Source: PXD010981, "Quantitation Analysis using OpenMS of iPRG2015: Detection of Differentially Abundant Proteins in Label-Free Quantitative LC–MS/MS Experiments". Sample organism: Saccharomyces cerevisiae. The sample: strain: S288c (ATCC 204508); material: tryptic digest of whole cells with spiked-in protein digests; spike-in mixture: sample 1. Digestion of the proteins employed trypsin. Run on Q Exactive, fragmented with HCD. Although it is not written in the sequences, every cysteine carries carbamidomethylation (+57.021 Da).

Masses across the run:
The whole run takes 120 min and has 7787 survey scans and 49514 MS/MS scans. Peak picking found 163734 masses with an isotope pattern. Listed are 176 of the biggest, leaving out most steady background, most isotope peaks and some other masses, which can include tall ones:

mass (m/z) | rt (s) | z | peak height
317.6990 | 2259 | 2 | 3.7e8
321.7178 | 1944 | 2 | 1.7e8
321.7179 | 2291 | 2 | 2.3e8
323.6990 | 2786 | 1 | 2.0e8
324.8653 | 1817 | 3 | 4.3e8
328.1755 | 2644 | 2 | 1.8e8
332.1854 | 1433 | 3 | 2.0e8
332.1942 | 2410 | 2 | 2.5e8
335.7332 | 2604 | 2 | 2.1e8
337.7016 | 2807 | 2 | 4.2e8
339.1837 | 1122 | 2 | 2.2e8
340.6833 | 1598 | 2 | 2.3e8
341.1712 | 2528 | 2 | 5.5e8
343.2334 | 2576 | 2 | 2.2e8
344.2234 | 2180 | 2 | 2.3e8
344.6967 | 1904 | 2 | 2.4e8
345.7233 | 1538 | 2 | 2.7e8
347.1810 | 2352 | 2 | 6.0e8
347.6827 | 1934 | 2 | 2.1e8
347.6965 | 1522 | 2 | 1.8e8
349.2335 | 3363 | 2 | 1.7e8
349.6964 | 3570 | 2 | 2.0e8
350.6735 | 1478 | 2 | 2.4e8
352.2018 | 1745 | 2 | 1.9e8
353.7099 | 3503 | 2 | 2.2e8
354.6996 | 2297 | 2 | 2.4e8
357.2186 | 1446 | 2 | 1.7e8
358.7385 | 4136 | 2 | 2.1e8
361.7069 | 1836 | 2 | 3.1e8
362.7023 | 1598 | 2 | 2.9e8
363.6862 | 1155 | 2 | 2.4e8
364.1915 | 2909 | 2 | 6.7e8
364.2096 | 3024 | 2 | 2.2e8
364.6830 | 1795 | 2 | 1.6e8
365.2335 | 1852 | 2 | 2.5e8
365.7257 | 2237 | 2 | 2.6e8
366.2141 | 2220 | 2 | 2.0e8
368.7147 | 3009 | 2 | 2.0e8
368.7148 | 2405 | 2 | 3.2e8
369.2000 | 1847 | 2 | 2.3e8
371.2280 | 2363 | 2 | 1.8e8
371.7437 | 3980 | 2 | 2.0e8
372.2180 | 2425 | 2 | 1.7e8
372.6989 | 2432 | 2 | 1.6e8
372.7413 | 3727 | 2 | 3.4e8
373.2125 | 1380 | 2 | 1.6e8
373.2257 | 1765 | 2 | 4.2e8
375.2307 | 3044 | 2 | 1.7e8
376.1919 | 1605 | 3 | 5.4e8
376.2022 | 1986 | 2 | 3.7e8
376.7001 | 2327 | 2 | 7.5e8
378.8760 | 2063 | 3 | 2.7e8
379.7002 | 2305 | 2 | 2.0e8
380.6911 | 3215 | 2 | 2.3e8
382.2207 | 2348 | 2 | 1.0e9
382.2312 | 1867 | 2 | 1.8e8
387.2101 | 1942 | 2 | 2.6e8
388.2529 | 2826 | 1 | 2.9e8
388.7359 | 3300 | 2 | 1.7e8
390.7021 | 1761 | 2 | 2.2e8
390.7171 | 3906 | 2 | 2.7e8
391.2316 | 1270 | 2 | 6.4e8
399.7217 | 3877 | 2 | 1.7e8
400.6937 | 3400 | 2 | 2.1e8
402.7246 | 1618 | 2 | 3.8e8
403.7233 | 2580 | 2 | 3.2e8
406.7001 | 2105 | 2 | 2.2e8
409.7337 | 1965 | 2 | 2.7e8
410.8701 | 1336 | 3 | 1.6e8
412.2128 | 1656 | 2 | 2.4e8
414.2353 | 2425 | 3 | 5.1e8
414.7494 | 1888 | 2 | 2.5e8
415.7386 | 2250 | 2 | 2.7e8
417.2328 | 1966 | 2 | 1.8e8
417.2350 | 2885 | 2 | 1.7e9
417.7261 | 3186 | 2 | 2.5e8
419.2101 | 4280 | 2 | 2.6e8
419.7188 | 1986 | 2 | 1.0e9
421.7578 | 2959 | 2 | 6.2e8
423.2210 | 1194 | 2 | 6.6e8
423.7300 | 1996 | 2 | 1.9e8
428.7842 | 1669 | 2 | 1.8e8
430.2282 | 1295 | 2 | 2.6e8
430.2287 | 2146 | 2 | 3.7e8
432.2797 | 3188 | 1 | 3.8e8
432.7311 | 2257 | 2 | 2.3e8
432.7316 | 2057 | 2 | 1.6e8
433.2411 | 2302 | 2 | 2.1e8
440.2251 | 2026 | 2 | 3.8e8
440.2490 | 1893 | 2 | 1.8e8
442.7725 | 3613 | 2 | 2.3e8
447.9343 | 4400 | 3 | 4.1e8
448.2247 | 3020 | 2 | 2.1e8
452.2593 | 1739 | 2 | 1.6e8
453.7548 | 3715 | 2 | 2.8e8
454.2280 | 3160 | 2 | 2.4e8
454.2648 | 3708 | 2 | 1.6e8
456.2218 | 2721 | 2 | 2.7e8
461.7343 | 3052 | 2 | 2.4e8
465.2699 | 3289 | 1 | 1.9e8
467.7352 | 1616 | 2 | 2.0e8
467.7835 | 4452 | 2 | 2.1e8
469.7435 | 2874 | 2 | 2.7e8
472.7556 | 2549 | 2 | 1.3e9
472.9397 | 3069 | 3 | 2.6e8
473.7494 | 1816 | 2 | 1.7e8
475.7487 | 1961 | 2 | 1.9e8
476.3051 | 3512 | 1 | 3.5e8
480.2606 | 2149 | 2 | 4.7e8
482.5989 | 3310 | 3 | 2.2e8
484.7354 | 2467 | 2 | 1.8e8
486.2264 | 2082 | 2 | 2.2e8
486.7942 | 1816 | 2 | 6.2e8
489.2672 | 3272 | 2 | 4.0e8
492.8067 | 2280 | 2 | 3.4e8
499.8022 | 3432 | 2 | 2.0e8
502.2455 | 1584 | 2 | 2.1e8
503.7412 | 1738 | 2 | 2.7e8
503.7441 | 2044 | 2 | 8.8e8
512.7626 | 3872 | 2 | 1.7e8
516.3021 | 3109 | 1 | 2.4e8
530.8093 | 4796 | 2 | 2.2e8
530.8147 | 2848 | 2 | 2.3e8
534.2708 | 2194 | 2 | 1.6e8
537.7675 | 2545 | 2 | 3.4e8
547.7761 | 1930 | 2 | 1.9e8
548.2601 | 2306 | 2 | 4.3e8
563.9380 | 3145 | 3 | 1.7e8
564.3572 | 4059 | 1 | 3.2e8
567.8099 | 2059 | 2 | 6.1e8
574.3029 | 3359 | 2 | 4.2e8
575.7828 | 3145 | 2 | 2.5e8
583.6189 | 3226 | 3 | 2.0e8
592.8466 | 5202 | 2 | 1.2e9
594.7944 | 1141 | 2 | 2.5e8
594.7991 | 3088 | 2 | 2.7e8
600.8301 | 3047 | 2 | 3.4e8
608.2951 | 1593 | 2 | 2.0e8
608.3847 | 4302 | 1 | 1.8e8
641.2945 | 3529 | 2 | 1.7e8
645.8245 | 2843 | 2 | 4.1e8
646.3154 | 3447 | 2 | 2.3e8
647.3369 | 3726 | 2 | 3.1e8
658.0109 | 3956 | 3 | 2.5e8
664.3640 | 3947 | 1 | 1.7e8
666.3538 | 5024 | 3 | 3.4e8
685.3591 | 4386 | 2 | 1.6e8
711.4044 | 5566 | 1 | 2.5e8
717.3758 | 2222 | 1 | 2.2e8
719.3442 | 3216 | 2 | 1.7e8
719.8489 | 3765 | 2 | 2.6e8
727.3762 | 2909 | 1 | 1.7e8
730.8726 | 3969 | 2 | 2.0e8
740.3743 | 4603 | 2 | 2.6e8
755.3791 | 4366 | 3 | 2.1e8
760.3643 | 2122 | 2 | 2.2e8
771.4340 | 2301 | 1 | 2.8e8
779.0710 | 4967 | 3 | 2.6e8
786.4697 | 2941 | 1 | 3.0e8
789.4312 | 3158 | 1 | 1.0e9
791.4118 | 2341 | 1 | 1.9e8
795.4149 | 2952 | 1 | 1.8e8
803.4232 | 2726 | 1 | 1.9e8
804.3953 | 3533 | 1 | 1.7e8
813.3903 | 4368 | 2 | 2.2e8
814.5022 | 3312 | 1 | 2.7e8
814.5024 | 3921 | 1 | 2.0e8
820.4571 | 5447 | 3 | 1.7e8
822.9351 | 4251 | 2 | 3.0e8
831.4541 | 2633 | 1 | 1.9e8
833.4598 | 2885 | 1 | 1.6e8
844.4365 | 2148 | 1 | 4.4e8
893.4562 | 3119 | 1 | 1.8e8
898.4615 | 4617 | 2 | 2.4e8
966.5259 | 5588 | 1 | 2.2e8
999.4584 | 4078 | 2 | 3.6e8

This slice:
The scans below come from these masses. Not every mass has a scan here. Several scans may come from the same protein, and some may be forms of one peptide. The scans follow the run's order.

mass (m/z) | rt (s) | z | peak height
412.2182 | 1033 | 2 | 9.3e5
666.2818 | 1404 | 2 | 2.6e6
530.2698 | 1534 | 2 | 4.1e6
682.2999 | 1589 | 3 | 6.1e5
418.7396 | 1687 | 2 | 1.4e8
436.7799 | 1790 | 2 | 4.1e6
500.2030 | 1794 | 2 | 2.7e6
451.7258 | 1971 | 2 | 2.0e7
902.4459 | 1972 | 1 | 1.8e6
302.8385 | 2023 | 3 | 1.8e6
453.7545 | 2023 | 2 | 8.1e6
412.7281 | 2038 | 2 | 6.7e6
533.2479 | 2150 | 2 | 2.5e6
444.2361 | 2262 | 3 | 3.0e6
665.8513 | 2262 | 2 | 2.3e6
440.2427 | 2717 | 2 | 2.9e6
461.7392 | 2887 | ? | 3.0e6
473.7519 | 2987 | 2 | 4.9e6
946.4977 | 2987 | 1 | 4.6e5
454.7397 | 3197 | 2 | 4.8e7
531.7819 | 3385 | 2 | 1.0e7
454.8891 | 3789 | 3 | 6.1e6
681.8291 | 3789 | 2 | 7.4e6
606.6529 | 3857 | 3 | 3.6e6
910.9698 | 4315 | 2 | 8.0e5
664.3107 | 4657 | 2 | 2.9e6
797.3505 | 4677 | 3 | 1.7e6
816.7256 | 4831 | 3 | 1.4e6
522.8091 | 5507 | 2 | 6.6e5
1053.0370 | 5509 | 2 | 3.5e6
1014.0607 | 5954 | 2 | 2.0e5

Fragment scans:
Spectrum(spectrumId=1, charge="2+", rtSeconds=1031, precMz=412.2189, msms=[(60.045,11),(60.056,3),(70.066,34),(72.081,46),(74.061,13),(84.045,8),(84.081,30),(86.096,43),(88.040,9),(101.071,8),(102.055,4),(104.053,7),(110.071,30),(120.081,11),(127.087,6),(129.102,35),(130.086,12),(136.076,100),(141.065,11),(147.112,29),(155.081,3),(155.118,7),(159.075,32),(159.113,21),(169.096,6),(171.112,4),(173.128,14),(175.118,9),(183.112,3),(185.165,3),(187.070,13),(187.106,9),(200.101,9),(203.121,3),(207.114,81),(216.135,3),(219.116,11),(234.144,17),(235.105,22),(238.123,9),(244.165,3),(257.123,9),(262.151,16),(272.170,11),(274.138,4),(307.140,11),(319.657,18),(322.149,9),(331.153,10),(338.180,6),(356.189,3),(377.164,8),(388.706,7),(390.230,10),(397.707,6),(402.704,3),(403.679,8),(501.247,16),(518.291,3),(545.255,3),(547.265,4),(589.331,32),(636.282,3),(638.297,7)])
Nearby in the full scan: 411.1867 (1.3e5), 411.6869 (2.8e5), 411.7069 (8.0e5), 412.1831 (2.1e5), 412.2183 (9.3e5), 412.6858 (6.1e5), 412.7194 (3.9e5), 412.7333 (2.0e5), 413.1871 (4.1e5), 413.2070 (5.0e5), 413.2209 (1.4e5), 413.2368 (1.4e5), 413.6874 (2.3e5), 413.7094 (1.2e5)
What each peak is:
m/z 60.045: imm S
m/z 72.081: imm V
m/z 84.045: imm Q-NH3
m/z 84.081: imm K-NH3
m/z 101.071: imm Q
m/z 129.102: y1-H2O
m/z 130.086: y1-NH3
m/z 136.076: imm Y
m/z 147.112: y1
m/z 187.106: y4-NH3²⁺
m/z 207.114: a2
m/z 216.135: y2-H2O
m/z 234.144: y2
m/z 235.105: b2
m/z 257.123: int. AQG
m/z 356.189: int. AQGV
m/z 390.230: y4
m/z 518.291: y5
m/z 589.331: y6
Peptide: AYAQGVSK
Conf.: 98%
Other contenders: nothing close
From: Citrate synthase, mitochondrial (CIT1, P00890)

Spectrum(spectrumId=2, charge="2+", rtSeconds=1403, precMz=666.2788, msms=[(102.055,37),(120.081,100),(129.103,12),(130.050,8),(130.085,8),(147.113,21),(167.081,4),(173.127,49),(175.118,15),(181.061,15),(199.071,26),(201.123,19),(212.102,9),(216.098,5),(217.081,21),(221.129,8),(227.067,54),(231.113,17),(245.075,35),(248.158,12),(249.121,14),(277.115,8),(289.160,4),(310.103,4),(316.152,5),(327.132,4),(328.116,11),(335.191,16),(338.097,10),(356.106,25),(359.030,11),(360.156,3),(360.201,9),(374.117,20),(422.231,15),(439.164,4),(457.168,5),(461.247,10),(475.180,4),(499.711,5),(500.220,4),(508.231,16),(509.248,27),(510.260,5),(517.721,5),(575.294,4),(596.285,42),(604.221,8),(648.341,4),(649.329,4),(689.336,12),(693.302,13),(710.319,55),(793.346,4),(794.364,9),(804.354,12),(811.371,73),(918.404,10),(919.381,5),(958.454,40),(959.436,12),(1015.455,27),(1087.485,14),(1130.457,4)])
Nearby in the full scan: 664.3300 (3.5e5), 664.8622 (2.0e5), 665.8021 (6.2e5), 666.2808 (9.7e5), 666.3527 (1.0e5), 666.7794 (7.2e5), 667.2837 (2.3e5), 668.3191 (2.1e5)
What each peak is:
m/z 102.055: a1
m/z 120.081: imm F
m/z 129.103: y1-H2O
m/z 130.085: y1-NH3
m/z 147.113: y1
m/z 216.098: int. TN
m/z 217.081: a2
m/z 221.129: int. FT-CO
m/z 227.067: b2-H2O
m/z 231.113: int. FT-H2O
m/z 245.075: b2
m/z 248.158: y2
m/z 249.121: int. FT
m/z 277.115: int. EF
m/z 335.191: y3
m/z 356.106: b3-H2O
m/z 374.117: b3
m/z 422.231: y4
m/z 509.248: y5
m/z 596.285: y6
m/z 604.221: b5-H2O
m/z 693.302: y7-NH3
m/z 710.319: y7
m/z 794.364: y8-NH3
m/z 811.371: y8
m/z 958.454: y9
m/z 1087.485: y10
Peptide: EDEFTNSSSSTK
Conf.: 99%
Other contenders: nothing close
From: ADP-ribosylation factor GTPase-activating protein GLO3 (GLO3, P38682)

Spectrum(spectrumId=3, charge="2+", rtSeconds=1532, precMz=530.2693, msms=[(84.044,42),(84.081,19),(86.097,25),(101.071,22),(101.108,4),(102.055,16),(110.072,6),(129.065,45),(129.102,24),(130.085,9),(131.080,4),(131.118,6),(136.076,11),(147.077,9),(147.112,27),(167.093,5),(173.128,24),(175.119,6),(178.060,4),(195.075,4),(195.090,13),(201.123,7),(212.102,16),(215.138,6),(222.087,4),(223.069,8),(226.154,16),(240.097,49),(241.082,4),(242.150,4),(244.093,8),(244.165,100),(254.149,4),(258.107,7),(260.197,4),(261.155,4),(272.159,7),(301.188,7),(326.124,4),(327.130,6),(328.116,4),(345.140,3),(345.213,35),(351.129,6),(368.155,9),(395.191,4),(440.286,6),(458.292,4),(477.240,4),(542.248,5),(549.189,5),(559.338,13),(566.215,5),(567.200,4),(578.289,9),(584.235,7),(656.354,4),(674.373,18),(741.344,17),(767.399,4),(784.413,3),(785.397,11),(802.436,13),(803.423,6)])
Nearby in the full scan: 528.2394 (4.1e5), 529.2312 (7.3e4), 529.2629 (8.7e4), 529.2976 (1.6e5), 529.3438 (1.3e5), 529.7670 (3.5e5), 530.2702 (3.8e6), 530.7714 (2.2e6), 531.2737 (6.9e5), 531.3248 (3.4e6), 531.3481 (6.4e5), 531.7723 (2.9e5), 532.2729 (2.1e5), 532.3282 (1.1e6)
What each peak is:
m/z 84.044: imm E-H2O
m/z 84.081: imm K-NH3
m/z 86.097: imm L/I
m/z 101.071: imm Q
m/z 101.108: imm K
m/z 102.055: a1
m/z 129.102: y1-H2O
m/z 130.085: y1-NH3
m/z 147.112: y1
m/z 215.138: int. TL
m/z 226.154: y2-H2O
m/z 240.097: b2-H2O
m/z 241.082: b2-NH3
m/z 244.093: int. QD
m/z 244.165: y2
m/z 258.107: b2
m/z 327.130: int. QDT-H2O
m/z 345.140: int. QDT
m/z 345.213: y3
m/z 368.155: b3-H2O
m/z 440.286: y4-H2O
m/z 458.292: y4
m/z 559.338: y5
m/z 584.235: b5-H2O
m/z 656.354: y6-H2O
m/z 674.373: y6
m/z 784.413: y7-H2O
m/z 785.397: y7-NH3
m/z 802.436: y7
Peptide: EQQDTLTPK
Conf.: 99%
Other contenders: nothing close
From: ADP-ribosylation factor GTPase-activating protein GLO3 (GLO3, P38682)

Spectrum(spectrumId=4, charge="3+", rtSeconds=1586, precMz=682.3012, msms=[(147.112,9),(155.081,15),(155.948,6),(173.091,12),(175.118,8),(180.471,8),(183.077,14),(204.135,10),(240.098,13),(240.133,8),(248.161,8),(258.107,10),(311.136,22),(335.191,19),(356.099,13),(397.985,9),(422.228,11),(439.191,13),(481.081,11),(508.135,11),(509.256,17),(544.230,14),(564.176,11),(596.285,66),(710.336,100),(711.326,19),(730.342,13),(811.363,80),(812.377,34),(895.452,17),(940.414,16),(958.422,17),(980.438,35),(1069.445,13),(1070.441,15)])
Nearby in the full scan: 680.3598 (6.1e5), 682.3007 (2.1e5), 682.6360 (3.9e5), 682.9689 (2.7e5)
Compared with scan 2, this peptide measures about 713.34 Da heavier. The peaks in common include scan 2's y1, y2, y3, y4, y5, y6 and y8. Shifted by that mass: scan 2's b2 to 958.422 (b8 here).
What each peak is:
m/z 147.112: y1
m/z 173.091: a2
m/z 183.077: b2-H2O
m/z 240.098: int. QE-H2O
m/z 248.161: y2
m/z 258.107: int. QE
m/z 311.136: b3-H2O
m/z 335.191: y3
m/z 422.228: y4
m/z 439.191: b4-H2O
m/z 509.256: y5
m/z 544.230: b9²⁺
m/z 596.285: y6
m/z 710.336: y7
m/z 730.342: y13²⁺
m/z 811.363: y8
m/z 940.414: b8-H2O
m/z 958.422: b8
m/z 1069.445: b9-H2O
m/z 1070.441: b9-NH3
Peptide: EAQQEKEDEFTNSSSSTK
Conf.: 99%
Other contenders: nothing close
From: ADP-ribosylation factor GTPase-activating protein GLO3 (GLO3, P38682)

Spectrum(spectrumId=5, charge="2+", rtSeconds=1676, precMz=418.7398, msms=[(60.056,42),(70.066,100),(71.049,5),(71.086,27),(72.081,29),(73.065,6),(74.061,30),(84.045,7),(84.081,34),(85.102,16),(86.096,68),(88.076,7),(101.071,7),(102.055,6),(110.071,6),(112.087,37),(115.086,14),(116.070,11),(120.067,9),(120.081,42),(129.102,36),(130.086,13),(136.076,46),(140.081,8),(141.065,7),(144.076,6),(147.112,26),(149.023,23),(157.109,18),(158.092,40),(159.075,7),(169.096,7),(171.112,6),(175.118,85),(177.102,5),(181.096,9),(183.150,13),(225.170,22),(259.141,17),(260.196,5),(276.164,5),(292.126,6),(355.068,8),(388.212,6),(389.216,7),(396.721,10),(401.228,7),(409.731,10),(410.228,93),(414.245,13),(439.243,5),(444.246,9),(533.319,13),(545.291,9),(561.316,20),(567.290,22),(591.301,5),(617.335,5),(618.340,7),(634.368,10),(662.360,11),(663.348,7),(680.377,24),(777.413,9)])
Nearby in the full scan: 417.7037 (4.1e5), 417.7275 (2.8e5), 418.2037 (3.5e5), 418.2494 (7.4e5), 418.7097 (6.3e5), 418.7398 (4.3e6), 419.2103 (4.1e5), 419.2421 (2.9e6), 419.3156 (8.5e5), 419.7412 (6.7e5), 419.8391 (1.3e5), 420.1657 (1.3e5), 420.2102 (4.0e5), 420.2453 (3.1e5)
What each peak is:
m/z 74.061: imm T
m/z 86.096: imm L/I
m/z 112.087: imm R-NH3
m/z 120.081: imm F
m/z 157.109: y1-H2O
m/z 158.092: y1-NH3
m/z 175.118: y1
m/z 259.141: y2-NH3
m/z 276.164: y2
m/z 292.126: int. GSF
m/z 409.731: p-H2O²⁺
m/z 410.228: p-NH3²⁺
m/z 414.245: b4
m/z 533.319: a5
m/z 561.316: b5
m/z 567.290: y5
m/z 634.368: a6
m/z 662.360: b6
m/z 663.348: y6-NH3
m/z 680.377: y6
Peptide: RLGSFTR
Conf.: 99%
Other contenders: nothing close
From: Large ribosomal subunit protein eL36A (RPL36A, P05745) (or a close relative)

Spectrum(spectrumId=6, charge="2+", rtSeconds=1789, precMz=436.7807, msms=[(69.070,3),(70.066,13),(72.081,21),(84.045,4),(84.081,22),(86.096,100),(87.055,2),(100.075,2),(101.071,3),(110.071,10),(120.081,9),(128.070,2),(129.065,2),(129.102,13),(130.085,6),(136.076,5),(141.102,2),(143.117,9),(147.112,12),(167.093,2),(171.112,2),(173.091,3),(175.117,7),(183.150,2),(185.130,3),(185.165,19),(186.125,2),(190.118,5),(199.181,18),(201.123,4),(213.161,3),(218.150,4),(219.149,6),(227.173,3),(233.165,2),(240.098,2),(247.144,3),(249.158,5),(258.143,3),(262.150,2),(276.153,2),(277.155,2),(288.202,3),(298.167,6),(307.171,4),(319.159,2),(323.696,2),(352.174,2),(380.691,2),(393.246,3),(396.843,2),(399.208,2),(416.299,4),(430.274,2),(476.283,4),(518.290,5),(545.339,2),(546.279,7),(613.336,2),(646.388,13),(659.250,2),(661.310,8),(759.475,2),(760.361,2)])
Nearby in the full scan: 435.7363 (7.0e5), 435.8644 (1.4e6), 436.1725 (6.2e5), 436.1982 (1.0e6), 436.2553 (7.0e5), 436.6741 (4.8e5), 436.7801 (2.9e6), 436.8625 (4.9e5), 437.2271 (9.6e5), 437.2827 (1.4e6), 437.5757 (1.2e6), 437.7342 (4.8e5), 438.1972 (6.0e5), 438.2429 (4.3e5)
What each peak is:
m/z 84.045: imm E-H2O
m/z 84.081: imm K-NH3
m/z 86.096: imm L/I
m/z 175.117: y1
m/z 199.181: a2
m/z 227.173: b2
m/z 288.202: y2
m/z 323.696: y5²⁺
m/z 518.290: y4
m/z 646.388: y5
m/z 759.475: y6
Peptide: LLKETLR
Conf.: 70%
Other contenders: IITEIRK - 10%
From: Protein transport protein TIP20 (TIP20, P33891), if the peptide is right

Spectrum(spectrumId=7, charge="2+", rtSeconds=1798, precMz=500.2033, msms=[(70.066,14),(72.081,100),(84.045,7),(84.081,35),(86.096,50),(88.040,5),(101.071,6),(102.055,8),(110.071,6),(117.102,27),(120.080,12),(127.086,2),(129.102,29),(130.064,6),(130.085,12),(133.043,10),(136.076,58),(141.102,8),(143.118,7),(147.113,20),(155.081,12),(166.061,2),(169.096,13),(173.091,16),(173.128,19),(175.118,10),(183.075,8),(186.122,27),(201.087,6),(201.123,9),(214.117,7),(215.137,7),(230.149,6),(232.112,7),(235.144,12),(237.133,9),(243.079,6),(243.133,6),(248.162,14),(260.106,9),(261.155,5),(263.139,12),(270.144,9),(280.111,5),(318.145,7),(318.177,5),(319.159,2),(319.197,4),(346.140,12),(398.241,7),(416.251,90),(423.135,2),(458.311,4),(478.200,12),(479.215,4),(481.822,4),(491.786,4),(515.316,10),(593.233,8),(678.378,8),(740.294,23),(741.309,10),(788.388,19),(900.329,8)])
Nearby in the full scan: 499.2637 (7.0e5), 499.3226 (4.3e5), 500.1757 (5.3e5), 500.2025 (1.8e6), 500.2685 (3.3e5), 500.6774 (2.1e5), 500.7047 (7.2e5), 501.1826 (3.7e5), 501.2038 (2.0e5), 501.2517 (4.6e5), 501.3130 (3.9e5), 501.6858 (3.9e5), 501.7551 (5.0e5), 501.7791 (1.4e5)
What each peak is:
m/z 72.081: imm V
m/z 84.081: imm K-NH3
m/z 88.040: imm D
m/z 120.080: imm F
m/z 129.102: y1-H2O
m/z 130.085: y1-NH3
m/z 133.043: imm C(cam)
m/z 147.113: y1
m/z 232.112: a2
m/z 260.106: b2
m/z 261.155: y2
m/z 318.177: y3
m/z 423.135: int. CFD
m/z 478.200: y4
m/z 593.233: y5
m/z 740.294: y6
m/z 900.329: y7
Peptide: VCFDCGNK
Conf.: 99%
Other contenders: nothing close
From: ADP-ribosylation factor GTPase-activating protein GLO3 (GLO3, P38682)

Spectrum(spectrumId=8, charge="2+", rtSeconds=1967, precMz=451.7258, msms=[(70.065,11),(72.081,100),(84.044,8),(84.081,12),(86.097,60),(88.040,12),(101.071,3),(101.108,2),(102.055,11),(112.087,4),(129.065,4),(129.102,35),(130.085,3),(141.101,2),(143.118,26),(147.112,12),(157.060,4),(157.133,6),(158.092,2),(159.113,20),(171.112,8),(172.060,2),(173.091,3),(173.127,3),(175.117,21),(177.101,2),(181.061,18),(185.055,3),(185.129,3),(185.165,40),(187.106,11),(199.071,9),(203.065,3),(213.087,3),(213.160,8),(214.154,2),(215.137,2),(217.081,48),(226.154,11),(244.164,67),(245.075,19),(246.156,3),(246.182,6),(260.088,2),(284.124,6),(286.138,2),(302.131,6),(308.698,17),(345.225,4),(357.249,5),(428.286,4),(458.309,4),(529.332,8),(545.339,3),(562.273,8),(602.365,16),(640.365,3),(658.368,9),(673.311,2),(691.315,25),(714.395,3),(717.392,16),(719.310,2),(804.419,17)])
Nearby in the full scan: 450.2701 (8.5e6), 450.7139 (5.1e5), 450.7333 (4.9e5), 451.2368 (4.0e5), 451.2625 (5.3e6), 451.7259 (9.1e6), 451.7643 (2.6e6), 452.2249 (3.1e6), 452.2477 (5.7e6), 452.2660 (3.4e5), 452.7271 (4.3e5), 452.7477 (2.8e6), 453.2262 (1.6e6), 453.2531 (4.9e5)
What each peak is:
m/z 70.065: imm P
m/z 84.044: imm E-H2O
m/z 84.081: imm K-NH3
m/z 86.097: imm L/I
m/z 88.040: a1
m/z 101.108: imm K
m/z 102.055: imm E
m/z 129.102: y1-H2O
m/z 130.085: y1-NH3
m/z 147.112: y1
m/z 217.081: a2
m/z 226.154: y2-H2O
m/z 244.164: y2
m/z 245.075: b2
m/z 284.124: int. ETA-H2O
m/z 302.131: int. ETA
m/z 357.249: y3
m/z 428.286: y4
m/z 529.332: y5
m/z 640.365: y6-H2O
m/z 658.368: y6
Peptide: DEETALPK
Conf.: 99%
Other contenders: nothing close
From: Uracil phosphoribosyltransferase (FUR1, P18562)

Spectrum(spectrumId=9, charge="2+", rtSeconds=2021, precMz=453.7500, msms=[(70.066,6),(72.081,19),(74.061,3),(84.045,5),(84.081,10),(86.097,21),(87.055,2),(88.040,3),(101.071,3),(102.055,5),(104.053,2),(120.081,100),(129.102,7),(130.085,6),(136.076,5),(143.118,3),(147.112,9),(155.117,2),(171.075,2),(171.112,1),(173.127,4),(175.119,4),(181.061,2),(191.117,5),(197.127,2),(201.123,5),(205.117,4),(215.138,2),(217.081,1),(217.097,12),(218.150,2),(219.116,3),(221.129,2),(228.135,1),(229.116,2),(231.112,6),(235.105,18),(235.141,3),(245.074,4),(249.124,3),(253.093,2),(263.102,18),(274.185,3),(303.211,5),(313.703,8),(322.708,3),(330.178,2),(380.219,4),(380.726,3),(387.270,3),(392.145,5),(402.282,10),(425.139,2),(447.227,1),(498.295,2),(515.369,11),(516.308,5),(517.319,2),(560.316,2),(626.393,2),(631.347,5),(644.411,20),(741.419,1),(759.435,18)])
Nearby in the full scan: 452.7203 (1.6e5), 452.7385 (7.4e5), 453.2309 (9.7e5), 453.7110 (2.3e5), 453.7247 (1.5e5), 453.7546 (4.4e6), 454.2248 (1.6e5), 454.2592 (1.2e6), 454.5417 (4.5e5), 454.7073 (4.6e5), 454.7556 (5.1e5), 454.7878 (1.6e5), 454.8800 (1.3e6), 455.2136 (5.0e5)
What each peak is:
m/z 72.081: imm V
m/z 84.045: imm E-H2O
m/z 84.081: imm K-NH3
m/z 86.097: imm L/I
m/z 88.040: imm D
m/z 102.055: imm E
m/z 120.081: imm F
m/z 175.119: y1
m/z 217.081: int. DE-CO
m/z 235.105: a2
m/z 245.074: int. DE
m/z 263.102: b2
m/z 274.185: y2
m/z 313.703: y5-H2O²⁺
m/z 322.708: y5²⁺
m/z 380.219: y6²⁺
m/z 392.145: b3
m/z 402.282: y3
m/z 515.369: y4
m/z 626.393: y5-H2O
m/z 644.411: y5
m/z 741.419: y6-H2O
m/z 759.435: y6
Peptide: FDELKVR
Conf.: 90%
Other contenders: nothing close
From: H/ACA ribonucleoprotein complex non-core subunit NAF1 (NAF1, P53919)

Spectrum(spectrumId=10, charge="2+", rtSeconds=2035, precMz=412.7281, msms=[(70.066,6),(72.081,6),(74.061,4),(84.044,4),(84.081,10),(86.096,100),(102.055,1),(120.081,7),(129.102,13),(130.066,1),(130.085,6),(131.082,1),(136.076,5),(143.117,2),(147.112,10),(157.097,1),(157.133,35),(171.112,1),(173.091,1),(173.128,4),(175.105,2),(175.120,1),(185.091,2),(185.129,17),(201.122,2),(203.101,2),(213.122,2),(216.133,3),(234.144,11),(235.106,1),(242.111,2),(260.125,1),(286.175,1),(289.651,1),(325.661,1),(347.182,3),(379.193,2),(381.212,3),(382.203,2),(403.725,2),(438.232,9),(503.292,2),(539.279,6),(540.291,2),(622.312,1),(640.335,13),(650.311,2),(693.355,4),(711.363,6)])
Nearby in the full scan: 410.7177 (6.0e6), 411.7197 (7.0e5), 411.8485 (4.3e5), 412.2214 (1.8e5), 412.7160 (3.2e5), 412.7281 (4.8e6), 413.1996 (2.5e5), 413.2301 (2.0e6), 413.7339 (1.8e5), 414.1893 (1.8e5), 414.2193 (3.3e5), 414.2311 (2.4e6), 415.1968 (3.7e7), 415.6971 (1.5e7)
What each peak is:
m/z 74.061: imm T
m/z 84.081: imm K-NH3
m/z 86.096: imm L/I
m/z 120.081: imm F
m/z 129.102: y1-H2O
m/z 130.085: y1-NH3
m/z 147.112: y1
m/z 157.133: a2
m/z 173.091: int. AT
m/z 185.091: int. TT-H2O
m/z 185.129: b2
m/z 203.101: int. TT
m/z 216.133: y2-H2O
m/z 234.144: y2
m/z 235.106: int. FS
m/z 242.111: int. TTG-H2O
m/z 260.125: int. TTG
m/z 286.175: b3
m/z 347.182: y7-H2O²⁺
m/z 381.212: y3
m/z 403.725: p-H2O²⁺
m/z 438.232: y4
m/z 539.279: y5
m/z 622.312: y6-H2O
m/z 640.335: y6
m/z 693.355: y7-H2O
m/z 711.363: y7
Peptide: LATTGFSK
Conf.: 99%
Other contenders: nothing close
From: Coronin-like protein (CRN1, Q06440)

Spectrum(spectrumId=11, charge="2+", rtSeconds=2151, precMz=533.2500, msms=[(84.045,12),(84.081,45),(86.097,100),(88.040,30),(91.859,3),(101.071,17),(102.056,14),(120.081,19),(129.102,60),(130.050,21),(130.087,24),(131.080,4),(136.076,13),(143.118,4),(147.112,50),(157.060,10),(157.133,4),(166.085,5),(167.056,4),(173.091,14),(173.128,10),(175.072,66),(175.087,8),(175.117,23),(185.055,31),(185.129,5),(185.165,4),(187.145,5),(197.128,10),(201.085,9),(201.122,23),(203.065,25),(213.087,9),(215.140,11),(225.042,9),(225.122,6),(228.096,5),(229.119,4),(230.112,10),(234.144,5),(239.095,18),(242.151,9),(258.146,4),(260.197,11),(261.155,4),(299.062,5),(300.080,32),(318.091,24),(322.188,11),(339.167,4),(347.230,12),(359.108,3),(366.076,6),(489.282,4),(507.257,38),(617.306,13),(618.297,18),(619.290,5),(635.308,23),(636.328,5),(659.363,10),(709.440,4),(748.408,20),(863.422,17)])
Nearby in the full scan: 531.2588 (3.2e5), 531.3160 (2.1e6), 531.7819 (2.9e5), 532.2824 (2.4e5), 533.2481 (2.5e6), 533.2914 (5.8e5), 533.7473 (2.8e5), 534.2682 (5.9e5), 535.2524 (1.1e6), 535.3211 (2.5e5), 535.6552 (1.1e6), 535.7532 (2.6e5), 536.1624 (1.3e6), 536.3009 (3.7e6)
What each peak is:
m/z 84.045: imm Q-NH3
m/z 84.081: imm K-NH3
m/z 86.097: imm L/I
m/z 88.040: a1
m/z 101.071: imm Q
m/z 129.102: y1-H2O
m/z 130.087: y1-NH3
m/z 147.112: y1
m/z 173.128: int. SI-CO
m/z 175.072: a2
m/z 185.055: b2-H2O
m/z 201.122: int. SI
m/z 203.065: b2
m/z 229.119: int. DL
m/z 242.151: int. LQ
m/z 260.197: y2
m/z 300.080: b3-H2O
m/z 318.091: b3
m/z 347.230: y3
m/z 507.257: y4
m/z 617.306: y5-H2O
m/z 618.297: y5-NH3
m/z 635.308: y5
m/z 748.408: y6
m/z 863.422: y7
Peptide: DSDLQCSIK
Conf.: 90%
Other contenders: nothing close
From: Vacuolar ATPase assembly integral membrane protein VPH2 (VPH2, P32341)

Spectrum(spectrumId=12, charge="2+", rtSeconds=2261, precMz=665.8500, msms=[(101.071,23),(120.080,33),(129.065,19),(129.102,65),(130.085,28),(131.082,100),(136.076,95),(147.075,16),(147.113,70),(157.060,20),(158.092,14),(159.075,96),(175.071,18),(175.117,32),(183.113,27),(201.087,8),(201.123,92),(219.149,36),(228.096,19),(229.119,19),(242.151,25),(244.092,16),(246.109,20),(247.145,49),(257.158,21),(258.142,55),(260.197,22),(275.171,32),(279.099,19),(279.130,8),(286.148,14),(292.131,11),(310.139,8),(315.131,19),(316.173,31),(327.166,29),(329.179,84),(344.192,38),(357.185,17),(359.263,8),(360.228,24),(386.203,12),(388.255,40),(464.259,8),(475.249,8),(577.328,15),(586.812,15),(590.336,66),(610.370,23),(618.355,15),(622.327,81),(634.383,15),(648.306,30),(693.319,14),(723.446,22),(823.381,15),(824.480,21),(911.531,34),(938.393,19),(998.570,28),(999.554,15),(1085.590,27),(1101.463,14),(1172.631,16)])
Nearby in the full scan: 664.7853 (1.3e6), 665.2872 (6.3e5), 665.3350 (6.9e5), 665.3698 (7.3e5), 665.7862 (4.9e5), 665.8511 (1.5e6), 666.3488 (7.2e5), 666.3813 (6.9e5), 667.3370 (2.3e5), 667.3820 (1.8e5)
What each peak is:
m/z 129.102: y1-H2O
m/z 130.085: y1-NH3
m/z 131.082: a2
m/z 147.113: y1
m/z 159.075: b2
m/z 228.096: b3-H2O
m/z 246.109: b3
m/z 260.197: y2
m/z 315.131: b4-H2O
m/z 329.179: int. TIN
m/z 359.263: y3
m/z 464.259: int. INHV
m/z 586.812: y11²⁺
m/z 610.370: y5
m/z 622.327: y12²⁺
m/z 723.446: y6
m/z 911.531: y8
m/z 998.570: y9
m/z 1085.590: y10
m/z 1172.631: y11
Peptide: SASSSSTINHVLK
Conf.: 99%
Other contenders: nothing close
From: Coronin-like protein (CRN1, Q06440)

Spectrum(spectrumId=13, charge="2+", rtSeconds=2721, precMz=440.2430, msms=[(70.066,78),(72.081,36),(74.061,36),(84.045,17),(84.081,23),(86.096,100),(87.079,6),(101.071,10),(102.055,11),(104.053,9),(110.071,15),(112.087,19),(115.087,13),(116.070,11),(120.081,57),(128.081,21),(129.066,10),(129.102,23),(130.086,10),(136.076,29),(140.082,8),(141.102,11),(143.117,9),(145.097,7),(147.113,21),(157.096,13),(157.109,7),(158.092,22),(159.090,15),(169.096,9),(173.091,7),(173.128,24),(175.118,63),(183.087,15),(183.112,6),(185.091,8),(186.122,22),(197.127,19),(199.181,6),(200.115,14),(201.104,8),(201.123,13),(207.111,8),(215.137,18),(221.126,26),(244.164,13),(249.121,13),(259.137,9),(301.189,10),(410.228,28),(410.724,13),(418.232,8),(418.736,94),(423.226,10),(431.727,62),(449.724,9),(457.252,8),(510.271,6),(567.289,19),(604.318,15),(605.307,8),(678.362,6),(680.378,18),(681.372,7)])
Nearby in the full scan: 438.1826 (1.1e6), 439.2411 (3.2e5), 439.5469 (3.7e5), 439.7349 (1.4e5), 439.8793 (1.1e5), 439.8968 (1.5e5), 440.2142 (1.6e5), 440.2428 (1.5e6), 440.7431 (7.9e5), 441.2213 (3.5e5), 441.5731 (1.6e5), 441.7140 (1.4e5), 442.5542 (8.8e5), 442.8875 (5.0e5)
Against scan 5, the neutral mass is about 43.01 Da heavier. Shared peaks include that scan's y1, y5 and y6. Moved by the same mass: that scan's b4 to 457.252, b5 to 604.318.
What each peak is:
m/z 74.061: imm T
m/z 86.096: imm L/I
m/z 112.087: imm R-NH3
m/z 120.081: imm F
m/z 157.109: y1-H2O
m/z 158.092: y1-NH3
m/z 175.118: y1
m/z 200.115: b1
m/z 259.137: y2-NH3
m/z 431.727: p-NH3²⁺
m/z 457.252: b4
m/z 510.271: y4
m/z 567.289: y5
m/z 604.318: b5
m/z 680.378: y6
Peptide: [Carbamyl]-RLGSFTR
Conf.: 85%
Other contenders: nothing close
From: Large ribosomal subunit protein eL36A (RPL36A, P05745) (or a close relative)

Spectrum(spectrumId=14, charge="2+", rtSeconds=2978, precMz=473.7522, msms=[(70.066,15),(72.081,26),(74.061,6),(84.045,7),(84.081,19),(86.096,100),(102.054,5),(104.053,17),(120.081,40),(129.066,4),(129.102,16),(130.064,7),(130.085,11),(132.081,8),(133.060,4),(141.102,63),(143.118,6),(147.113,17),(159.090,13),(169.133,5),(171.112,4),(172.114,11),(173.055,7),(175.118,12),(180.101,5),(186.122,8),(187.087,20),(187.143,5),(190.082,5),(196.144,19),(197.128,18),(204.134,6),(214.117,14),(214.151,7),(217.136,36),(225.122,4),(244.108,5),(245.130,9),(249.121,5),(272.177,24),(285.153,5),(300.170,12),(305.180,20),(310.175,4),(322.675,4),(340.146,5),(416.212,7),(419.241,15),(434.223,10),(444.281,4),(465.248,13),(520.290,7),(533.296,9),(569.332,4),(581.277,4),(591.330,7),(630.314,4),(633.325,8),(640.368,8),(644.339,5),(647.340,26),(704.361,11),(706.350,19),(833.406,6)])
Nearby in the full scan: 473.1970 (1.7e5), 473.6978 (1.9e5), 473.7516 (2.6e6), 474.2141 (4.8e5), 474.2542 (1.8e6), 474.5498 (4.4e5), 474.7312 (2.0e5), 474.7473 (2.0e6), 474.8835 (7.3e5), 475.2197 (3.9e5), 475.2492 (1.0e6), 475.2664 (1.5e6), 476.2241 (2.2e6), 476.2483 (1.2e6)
What each peak is:
m/z 72.081: imm V
m/z 74.061: imm T
m/z 84.045: imm E-H2O
m/z 84.081: imm K-NH3
m/z 86.096: imm L/I
m/z 102.054: imm E
m/z 129.102: y1-H2O
m/z 130.085: y1-NH3
m/z 147.113: y1
m/z 159.090: imm W
m/z 186.122: y2-H2O
m/z 204.134: y2
m/z 272.177: a2
m/z 300.170: b2
m/z 305.180: y3
m/z 416.212: y4-H2O
m/z 434.223: y4
m/z 465.248: p-NH3²⁺
m/z 533.296: y5
m/z 630.314: y6-NH3
m/z 647.340: y6
m/z 833.406: y7
Peptide: LWNVETGK
Conf.: 99%
Other contenders: nothing close
From: Coronin-like protein (CRN1, Q06440)

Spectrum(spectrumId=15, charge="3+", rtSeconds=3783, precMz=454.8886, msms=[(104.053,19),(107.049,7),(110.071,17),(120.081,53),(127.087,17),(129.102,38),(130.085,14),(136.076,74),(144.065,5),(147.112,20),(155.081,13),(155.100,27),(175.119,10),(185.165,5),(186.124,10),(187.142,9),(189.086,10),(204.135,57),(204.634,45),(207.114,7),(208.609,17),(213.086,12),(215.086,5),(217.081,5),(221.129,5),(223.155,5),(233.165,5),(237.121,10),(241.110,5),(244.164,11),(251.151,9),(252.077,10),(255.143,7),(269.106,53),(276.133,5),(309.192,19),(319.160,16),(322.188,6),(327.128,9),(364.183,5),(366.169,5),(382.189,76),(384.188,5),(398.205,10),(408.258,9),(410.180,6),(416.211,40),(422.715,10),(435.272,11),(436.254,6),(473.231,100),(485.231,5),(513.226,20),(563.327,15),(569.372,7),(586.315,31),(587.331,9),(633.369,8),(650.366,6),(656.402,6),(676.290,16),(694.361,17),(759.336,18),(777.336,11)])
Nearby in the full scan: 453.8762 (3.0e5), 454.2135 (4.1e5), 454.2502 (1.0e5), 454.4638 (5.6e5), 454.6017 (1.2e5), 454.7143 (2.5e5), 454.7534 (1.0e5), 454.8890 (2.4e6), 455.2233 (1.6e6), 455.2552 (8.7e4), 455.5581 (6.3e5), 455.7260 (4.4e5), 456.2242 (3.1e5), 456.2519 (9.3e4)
What each peak is:
m/z 104.053: imm M
m/z 110.071: imm H
m/z 127.087: int. GP-CO
m/z 129.102: y1-H2O
m/z 130.085: y1-NH3
m/z 136.076: imm Y
m/z 147.112: y1
m/z 155.081: int. GP
m/z 186.124: y2-H2O
m/z 204.135: y2
m/z 208.609: y4²⁺
m/z 213.086: int. PD
m/z 223.155: int. HL-CO
m/z 237.121: y5²⁺
m/z 241.110: a2
m/z 251.151: int. HL
m/z 269.106: b2
m/z 319.160: y3
m/z 327.128: int. GPDG
m/z 364.183: b3-H2O
m/z 382.189: b3
m/z 398.205: y4-H2O
m/z 416.211: y4
m/z 473.231: y5
m/z 485.231: a4
m/z 513.226: b4
m/z 586.315: y6
m/z 676.290: b5
m/z 759.336: b6-H2O
m/z 777.336: b6
Peptide: MHLMYTLGPDGK
Conf.: 99%
Other contenders: nothing close
From: H/ACA ribonucleoprotein complex subunit NOP10 (NOP10, Q6Q547)

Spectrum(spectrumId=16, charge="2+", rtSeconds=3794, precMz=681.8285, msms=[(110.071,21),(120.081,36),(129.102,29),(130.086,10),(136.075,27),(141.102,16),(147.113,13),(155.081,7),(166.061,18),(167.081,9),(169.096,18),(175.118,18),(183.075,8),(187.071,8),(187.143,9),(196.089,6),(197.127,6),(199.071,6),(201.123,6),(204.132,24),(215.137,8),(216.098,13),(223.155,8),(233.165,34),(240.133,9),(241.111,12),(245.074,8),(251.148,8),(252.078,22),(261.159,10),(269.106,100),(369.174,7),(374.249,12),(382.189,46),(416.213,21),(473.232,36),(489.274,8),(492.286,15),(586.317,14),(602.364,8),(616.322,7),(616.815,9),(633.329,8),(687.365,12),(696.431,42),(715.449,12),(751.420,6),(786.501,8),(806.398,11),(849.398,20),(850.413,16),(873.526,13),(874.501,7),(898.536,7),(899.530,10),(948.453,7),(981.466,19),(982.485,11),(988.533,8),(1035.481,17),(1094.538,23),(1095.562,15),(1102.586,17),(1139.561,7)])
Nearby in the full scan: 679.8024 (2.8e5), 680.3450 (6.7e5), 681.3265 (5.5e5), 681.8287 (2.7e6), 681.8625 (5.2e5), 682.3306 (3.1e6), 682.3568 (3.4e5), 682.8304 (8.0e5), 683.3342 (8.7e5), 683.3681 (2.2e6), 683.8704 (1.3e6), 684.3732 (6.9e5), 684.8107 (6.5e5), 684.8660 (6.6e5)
Same neutral mass as scan 15, in a different charge state and at about the same time. Shared peaks include that scan's b2, b3, y1, y2, y4, y5 and y6.
What each peak is:
m/z 110.071: imm H
m/z 129.102: y1-H2O
m/z 130.086: y1-NH3
m/z 136.075: imm Y
m/z 147.113: y1
m/z 204.132: y2
m/z 241.111: a2
m/z 269.106: b2
m/z 382.189: b3
m/z 416.213: y4
m/z 473.232: y5
m/z 586.317: y6
m/z 687.365: y7
m/z 981.466: y9
Peptide: MHLMYTLGPDGK
Conf.: 99%
Other contenders: nothing close
From: H/ACA ribonucleoprotein complex subunit NOP10 (NOP10, Q6Q547)

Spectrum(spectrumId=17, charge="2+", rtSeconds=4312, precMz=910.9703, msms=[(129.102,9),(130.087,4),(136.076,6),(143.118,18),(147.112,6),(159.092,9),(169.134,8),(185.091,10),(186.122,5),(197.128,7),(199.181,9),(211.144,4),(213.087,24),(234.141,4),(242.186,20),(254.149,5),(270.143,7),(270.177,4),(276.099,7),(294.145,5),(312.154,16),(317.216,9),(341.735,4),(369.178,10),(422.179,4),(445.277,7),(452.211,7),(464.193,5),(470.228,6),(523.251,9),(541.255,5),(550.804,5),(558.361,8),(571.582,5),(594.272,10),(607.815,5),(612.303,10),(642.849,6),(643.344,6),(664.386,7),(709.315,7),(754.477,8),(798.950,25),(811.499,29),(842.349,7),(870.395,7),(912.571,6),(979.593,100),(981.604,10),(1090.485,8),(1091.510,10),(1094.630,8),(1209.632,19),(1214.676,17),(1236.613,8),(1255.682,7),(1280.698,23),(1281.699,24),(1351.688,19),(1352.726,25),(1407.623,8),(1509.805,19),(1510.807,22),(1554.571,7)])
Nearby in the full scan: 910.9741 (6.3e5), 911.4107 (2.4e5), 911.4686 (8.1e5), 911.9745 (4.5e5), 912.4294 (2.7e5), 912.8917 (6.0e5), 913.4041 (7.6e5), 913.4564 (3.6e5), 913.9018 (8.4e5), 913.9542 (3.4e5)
What each peak is:
m/z 129.102: y1-H2O
m/z 130.087: y1-NH3
m/z 147.112: y1
m/z 169.134: int. PV-CO
m/z 185.091: a2
m/z 197.128: int. PV
m/z 213.087: b2
m/z 242.186: y2-H2O
m/z 254.149: int. PVG
m/z 294.145: b3-H2O
m/z 312.154: b3
m/z 317.216: y3
m/z 369.178: b4
m/z 445.277: y4
m/z 452.211: b5-H2O
m/z 470.228: b5
m/z 523.251: b6-H2O
m/z 541.255: b6
m/z 558.361: y5
m/z 612.303: b7
m/z 709.315: b8-H2O
m/z 754.477: y7
m/z 811.499: y8
m/z 842.349: b9
m/z 979.593: y10
m/z 1094.630: y11
m/z 1209.632: y12
m/z 1280.698: y13
m/z 1281.699: y13 13C
m/z 1509.805: y16
m/z 1510.807: y16 13C
Peptide: DPVGTAADDPAGPVIQGIK
Conf.: 99%
Other contenders: nothing close
From: Delta-aminolevulinic acid dehydratase (HEM2, P05373)

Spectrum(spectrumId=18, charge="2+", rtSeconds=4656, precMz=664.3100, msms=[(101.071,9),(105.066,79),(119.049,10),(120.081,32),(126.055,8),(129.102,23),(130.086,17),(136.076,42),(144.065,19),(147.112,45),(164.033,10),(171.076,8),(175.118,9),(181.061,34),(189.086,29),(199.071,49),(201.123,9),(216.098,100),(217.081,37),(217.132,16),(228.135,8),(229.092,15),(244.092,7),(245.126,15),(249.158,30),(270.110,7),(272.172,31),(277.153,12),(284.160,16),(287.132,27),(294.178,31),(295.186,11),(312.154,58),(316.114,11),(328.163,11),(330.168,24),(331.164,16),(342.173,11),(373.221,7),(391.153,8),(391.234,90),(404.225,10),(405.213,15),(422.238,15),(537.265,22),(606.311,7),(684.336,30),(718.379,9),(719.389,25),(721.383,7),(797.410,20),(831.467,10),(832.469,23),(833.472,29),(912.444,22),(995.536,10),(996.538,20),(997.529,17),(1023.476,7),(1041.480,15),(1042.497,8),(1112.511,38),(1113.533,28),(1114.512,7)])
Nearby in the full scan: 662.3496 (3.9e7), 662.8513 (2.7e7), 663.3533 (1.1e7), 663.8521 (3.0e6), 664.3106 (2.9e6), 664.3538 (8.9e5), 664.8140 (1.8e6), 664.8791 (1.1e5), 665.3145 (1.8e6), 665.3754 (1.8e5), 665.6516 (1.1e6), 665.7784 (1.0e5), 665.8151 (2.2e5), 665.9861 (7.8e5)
What each peak is:
m/z 101.071: imm Q
m/z 120.081: imm F
m/z 129.102: y1-H2O
m/z 130.086: y1-NH3
m/z 147.112: y1
m/z 199.071: b2-NH3
m/z 216.098: b2
m/z 270.110: b3-NH3
m/z 277.153: y2-NH3
m/z 287.132: b3
m/z 294.178: y2
m/z 316.114: int. AED
m/z 404.225: y3-H2O
m/z 405.213: y3-NH3
m/z 422.238: y3
m/z 537.265: y4
m/z 684.336: y5
m/z 797.410: y6
m/z 912.444: y7
m/z 1023.476: y8-H2O
m/z 1041.480: y8
m/z 1112.511: y9
Peptide: SQAEDLFDQFK
Conf.: 99%
Other contenders: nothing close
From: ADP-ribosylation factor GTPase-activating protein GLO3 (GLO3, P38682)

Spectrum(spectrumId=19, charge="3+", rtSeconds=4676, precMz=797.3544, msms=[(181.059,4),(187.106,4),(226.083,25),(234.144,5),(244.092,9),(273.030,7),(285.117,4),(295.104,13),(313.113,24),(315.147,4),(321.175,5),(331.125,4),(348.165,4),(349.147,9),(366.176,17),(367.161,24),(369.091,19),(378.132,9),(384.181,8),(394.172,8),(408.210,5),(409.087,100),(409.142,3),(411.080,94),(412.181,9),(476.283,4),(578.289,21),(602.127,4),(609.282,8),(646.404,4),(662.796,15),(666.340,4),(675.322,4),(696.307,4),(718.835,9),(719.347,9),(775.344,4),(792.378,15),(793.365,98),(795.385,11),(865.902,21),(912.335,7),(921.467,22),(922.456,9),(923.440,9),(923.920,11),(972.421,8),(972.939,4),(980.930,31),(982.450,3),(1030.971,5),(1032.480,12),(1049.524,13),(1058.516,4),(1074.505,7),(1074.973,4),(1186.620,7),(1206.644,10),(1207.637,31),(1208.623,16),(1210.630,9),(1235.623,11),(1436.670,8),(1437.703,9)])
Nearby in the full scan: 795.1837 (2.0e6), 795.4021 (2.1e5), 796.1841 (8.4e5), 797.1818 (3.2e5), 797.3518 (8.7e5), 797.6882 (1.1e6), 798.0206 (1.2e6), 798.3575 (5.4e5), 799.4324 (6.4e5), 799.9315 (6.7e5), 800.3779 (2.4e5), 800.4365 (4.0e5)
What each peak is:
m/z 187.106: int. SV
m/z 226.083: b2-H2O
m/z 234.144: y2
m/z 244.092: b2
m/z 313.113: b3-H2O
m/z 315.147: int. WQ
m/z 321.175: y3
m/z 331.125: b3
m/z 349.147: int. FSN
m/z 408.210: y4
m/z 412.181: b4-H2O
m/z 609.282: y6
m/z 675.322: y12²⁺
m/z 696.307: y7
m/z 718.835: y13²⁺
m/z 775.344: y8-H2O
m/z 792.378: y14²⁺
m/z 793.365: y8
m/z 865.902: y15²⁺
m/z 921.467: y9
m/z 923.440: y16²⁺
m/z 972.421: y17-NH3²⁺
m/z 980.930: y17²⁺
m/z 1032.480: y10-NH3
m/z 1049.524: y10
m/z 1235.623: y11
m/z 1436.670: y13
Peptide: ENSVDDFFSNWQKPSSNSSSK
Conf.: 99%
Other contenders: nothing close
From: ADP-ribosylation factor GTPase-activating protein GLO3 (GLO3, P38682)

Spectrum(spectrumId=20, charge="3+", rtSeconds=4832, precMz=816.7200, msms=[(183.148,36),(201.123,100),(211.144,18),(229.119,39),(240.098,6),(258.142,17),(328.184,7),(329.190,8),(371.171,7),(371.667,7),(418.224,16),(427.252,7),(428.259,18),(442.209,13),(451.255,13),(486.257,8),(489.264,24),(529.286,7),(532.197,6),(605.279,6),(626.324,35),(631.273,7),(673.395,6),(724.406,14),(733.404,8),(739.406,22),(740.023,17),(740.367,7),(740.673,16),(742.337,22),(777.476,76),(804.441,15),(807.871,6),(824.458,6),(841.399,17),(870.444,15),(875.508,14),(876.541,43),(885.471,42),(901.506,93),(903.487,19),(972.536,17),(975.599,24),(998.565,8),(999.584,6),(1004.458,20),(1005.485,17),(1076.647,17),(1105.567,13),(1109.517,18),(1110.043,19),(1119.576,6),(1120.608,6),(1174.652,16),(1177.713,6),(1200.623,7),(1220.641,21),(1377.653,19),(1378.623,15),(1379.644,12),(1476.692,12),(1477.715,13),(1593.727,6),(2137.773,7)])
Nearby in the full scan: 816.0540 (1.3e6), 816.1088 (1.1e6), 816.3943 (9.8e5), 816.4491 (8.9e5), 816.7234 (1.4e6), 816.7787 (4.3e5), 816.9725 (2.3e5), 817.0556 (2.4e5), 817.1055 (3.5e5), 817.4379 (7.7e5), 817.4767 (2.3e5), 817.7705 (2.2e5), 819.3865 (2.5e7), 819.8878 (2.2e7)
What each peak is:
m/z 201.123: a2
m/z 229.119: b2
m/z 258.142: y2-H2O
m/z 371.171: int. PIC
m/z 418.224: y4
m/z 442.209: int. PICA
m/z 489.264: y5
m/z 532.197: int. CAYH
m/z 626.324: y6
m/z 739.406: y7
m/z 870.444: y8
m/z 1004.458: y18²⁺
m/z 1109.517: y20²⁺
m/z 1377.653: y13
m/z 1476.692: y14
Peptide: DLPICAYHVSGEYAMLHAAAEK isolated at M+2
Conf.: 90%
Other contenders: nothing close
From: Delta-aminolevulinic acid dehydratase (HEM2, P05373)

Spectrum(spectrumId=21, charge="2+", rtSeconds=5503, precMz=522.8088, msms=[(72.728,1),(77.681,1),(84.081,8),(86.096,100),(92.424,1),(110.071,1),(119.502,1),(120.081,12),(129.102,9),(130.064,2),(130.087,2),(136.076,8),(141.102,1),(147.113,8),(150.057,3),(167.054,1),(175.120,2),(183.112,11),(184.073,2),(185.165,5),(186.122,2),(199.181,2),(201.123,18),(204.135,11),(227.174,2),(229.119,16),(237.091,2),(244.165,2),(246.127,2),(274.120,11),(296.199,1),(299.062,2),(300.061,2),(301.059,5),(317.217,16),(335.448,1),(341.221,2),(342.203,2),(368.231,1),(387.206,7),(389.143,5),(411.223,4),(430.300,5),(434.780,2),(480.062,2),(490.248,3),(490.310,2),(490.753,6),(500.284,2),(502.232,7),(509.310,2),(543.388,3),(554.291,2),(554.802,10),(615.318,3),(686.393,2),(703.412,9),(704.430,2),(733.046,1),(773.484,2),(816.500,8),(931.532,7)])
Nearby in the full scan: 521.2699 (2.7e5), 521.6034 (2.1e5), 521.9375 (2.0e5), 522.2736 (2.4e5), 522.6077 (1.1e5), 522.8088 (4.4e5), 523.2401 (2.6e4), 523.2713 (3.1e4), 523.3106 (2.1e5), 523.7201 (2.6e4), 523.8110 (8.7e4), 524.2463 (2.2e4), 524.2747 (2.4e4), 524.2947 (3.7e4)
What each peak is:
m/z 84.081: imm K-NH3
m/z 86.096: imm L/I
m/z 129.102: y1-H2O
m/z 130.087: y1-NH3
m/z 147.113: y1
m/z 186.122: y2-H2O
m/z 199.181: int. LI-CO
m/z 201.123: a2
m/z 204.135: y2
m/z 227.174: int. LI
m/z 229.119: b2
m/z 246.127: int. LC-CO
m/z 274.120: int. LC
m/z 317.217: y3
m/z 342.203: b3
m/z 387.206: int. LCL
m/z 430.300: y4
m/z 502.232: b4
m/z 543.388: y5
m/z 615.318: b5
m/z 686.393: y6-NH3
m/z 703.412: y6
m/z 816.500: y7
m/z 931.532: y8
Peptide: IDLCLILGK
Conf.: 99%
Other contenders: nothing close
From: Translocation protein SEC72 (SEC72, P39742)

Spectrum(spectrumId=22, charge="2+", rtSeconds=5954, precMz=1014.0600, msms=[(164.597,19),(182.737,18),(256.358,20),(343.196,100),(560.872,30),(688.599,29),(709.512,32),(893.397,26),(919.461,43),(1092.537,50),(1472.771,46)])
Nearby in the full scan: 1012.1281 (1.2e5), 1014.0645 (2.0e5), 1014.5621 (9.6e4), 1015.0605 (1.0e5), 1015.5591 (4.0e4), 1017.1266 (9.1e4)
What each peak is:
m/z 343.196: b3
m/z 1092.537: y10
m/z 1472.771: y14
Peptide: TIQLVGPLISSPDNLGFQK
Conf.: 60%
Other contenders: nothing close
From: Nuclear mRNA export protein SAC3 (SAC3, P46674), if the peptide is right

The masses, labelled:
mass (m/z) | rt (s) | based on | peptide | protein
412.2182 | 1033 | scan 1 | AYAQGVSK | CIT1
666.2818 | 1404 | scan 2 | EDEFTNSSSSTK | GLO3
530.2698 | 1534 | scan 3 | EQQDTLTPK | GLO3
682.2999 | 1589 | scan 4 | EAQQEKEDEFTNSSSSTK | GLO3
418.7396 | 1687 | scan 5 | RLGSFTR | RPL36A (or a close relative)
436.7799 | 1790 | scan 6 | LLKETLR (uncertain) | TIP20, if the peptide is right
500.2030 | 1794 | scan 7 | VCFDCGNK | GLO3
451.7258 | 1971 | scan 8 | DEETALPK | FUR1
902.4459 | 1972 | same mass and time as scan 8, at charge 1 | DEETALPK | FUR1
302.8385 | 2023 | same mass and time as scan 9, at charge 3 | FDELKVR | NAF1
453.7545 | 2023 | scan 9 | FDELKVR | NAF1
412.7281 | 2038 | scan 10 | LATTGFSK | CRN1
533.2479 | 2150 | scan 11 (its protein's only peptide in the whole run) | DSDLQCSIK | VPH2 (rests on one peptide)
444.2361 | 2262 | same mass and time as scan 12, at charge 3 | SASSSSTINHVLK | CRN1
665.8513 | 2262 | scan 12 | SASSSSTINHVLK | CRN1
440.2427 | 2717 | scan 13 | [Carbamyl]-RLGSFTR | RPL36A (or a close relative)
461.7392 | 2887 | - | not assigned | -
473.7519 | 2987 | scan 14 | LWNVETGK | CRN1
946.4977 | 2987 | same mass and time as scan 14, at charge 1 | LWNVETGK | CRN1
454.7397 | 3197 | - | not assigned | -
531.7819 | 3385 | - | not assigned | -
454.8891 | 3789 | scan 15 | MHLMYTLGPDGK | NOP10
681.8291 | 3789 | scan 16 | MHLMYTLGPDGK | NOP10
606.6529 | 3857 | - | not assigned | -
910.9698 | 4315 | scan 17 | DPVGTAADDPAGPVIQGIK | HEM2
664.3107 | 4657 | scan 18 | SQAEDLFDQFK | GLO3
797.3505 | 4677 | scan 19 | ENSVDDFFSNWQKPSSNSSSK | GLO3
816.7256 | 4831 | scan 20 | DLPICAYHVSGEYAMLHAAAEK isolated at M+2 | HEM2
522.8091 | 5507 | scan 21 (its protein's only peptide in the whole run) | IDLCLILGK | SEC72 (rests on one peptide)
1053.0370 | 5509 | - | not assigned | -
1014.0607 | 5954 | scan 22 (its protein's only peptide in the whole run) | TIQLVGPLISSPDNLGFQK (uncertain) | SAC3, if the peptide is right (rests on one peptide)

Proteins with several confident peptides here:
- Scans 2, 3, 4, 7, 18 and 19: 6 peptides of ADP-ribosylation factor GTPase-activating protein GLO3 (GLO3, P38682). These scans cover residues 30-37, 168-188, 256-266, 268-285 and 334-342 of its 493 residues.
- Scans 10, 12 and 14: 3 peptides of Coronin-like protein (CRN1, Q06440). These scans cover residues 167-174, 240-247 and 460-472 of its 651 residues.
- Scans 17 and 20: 2 peptides of Delta-aminolevulinic acid dehydratase (HEM2, P05373). These scans cover residues 99-117 and 281-302 of its 342 residues.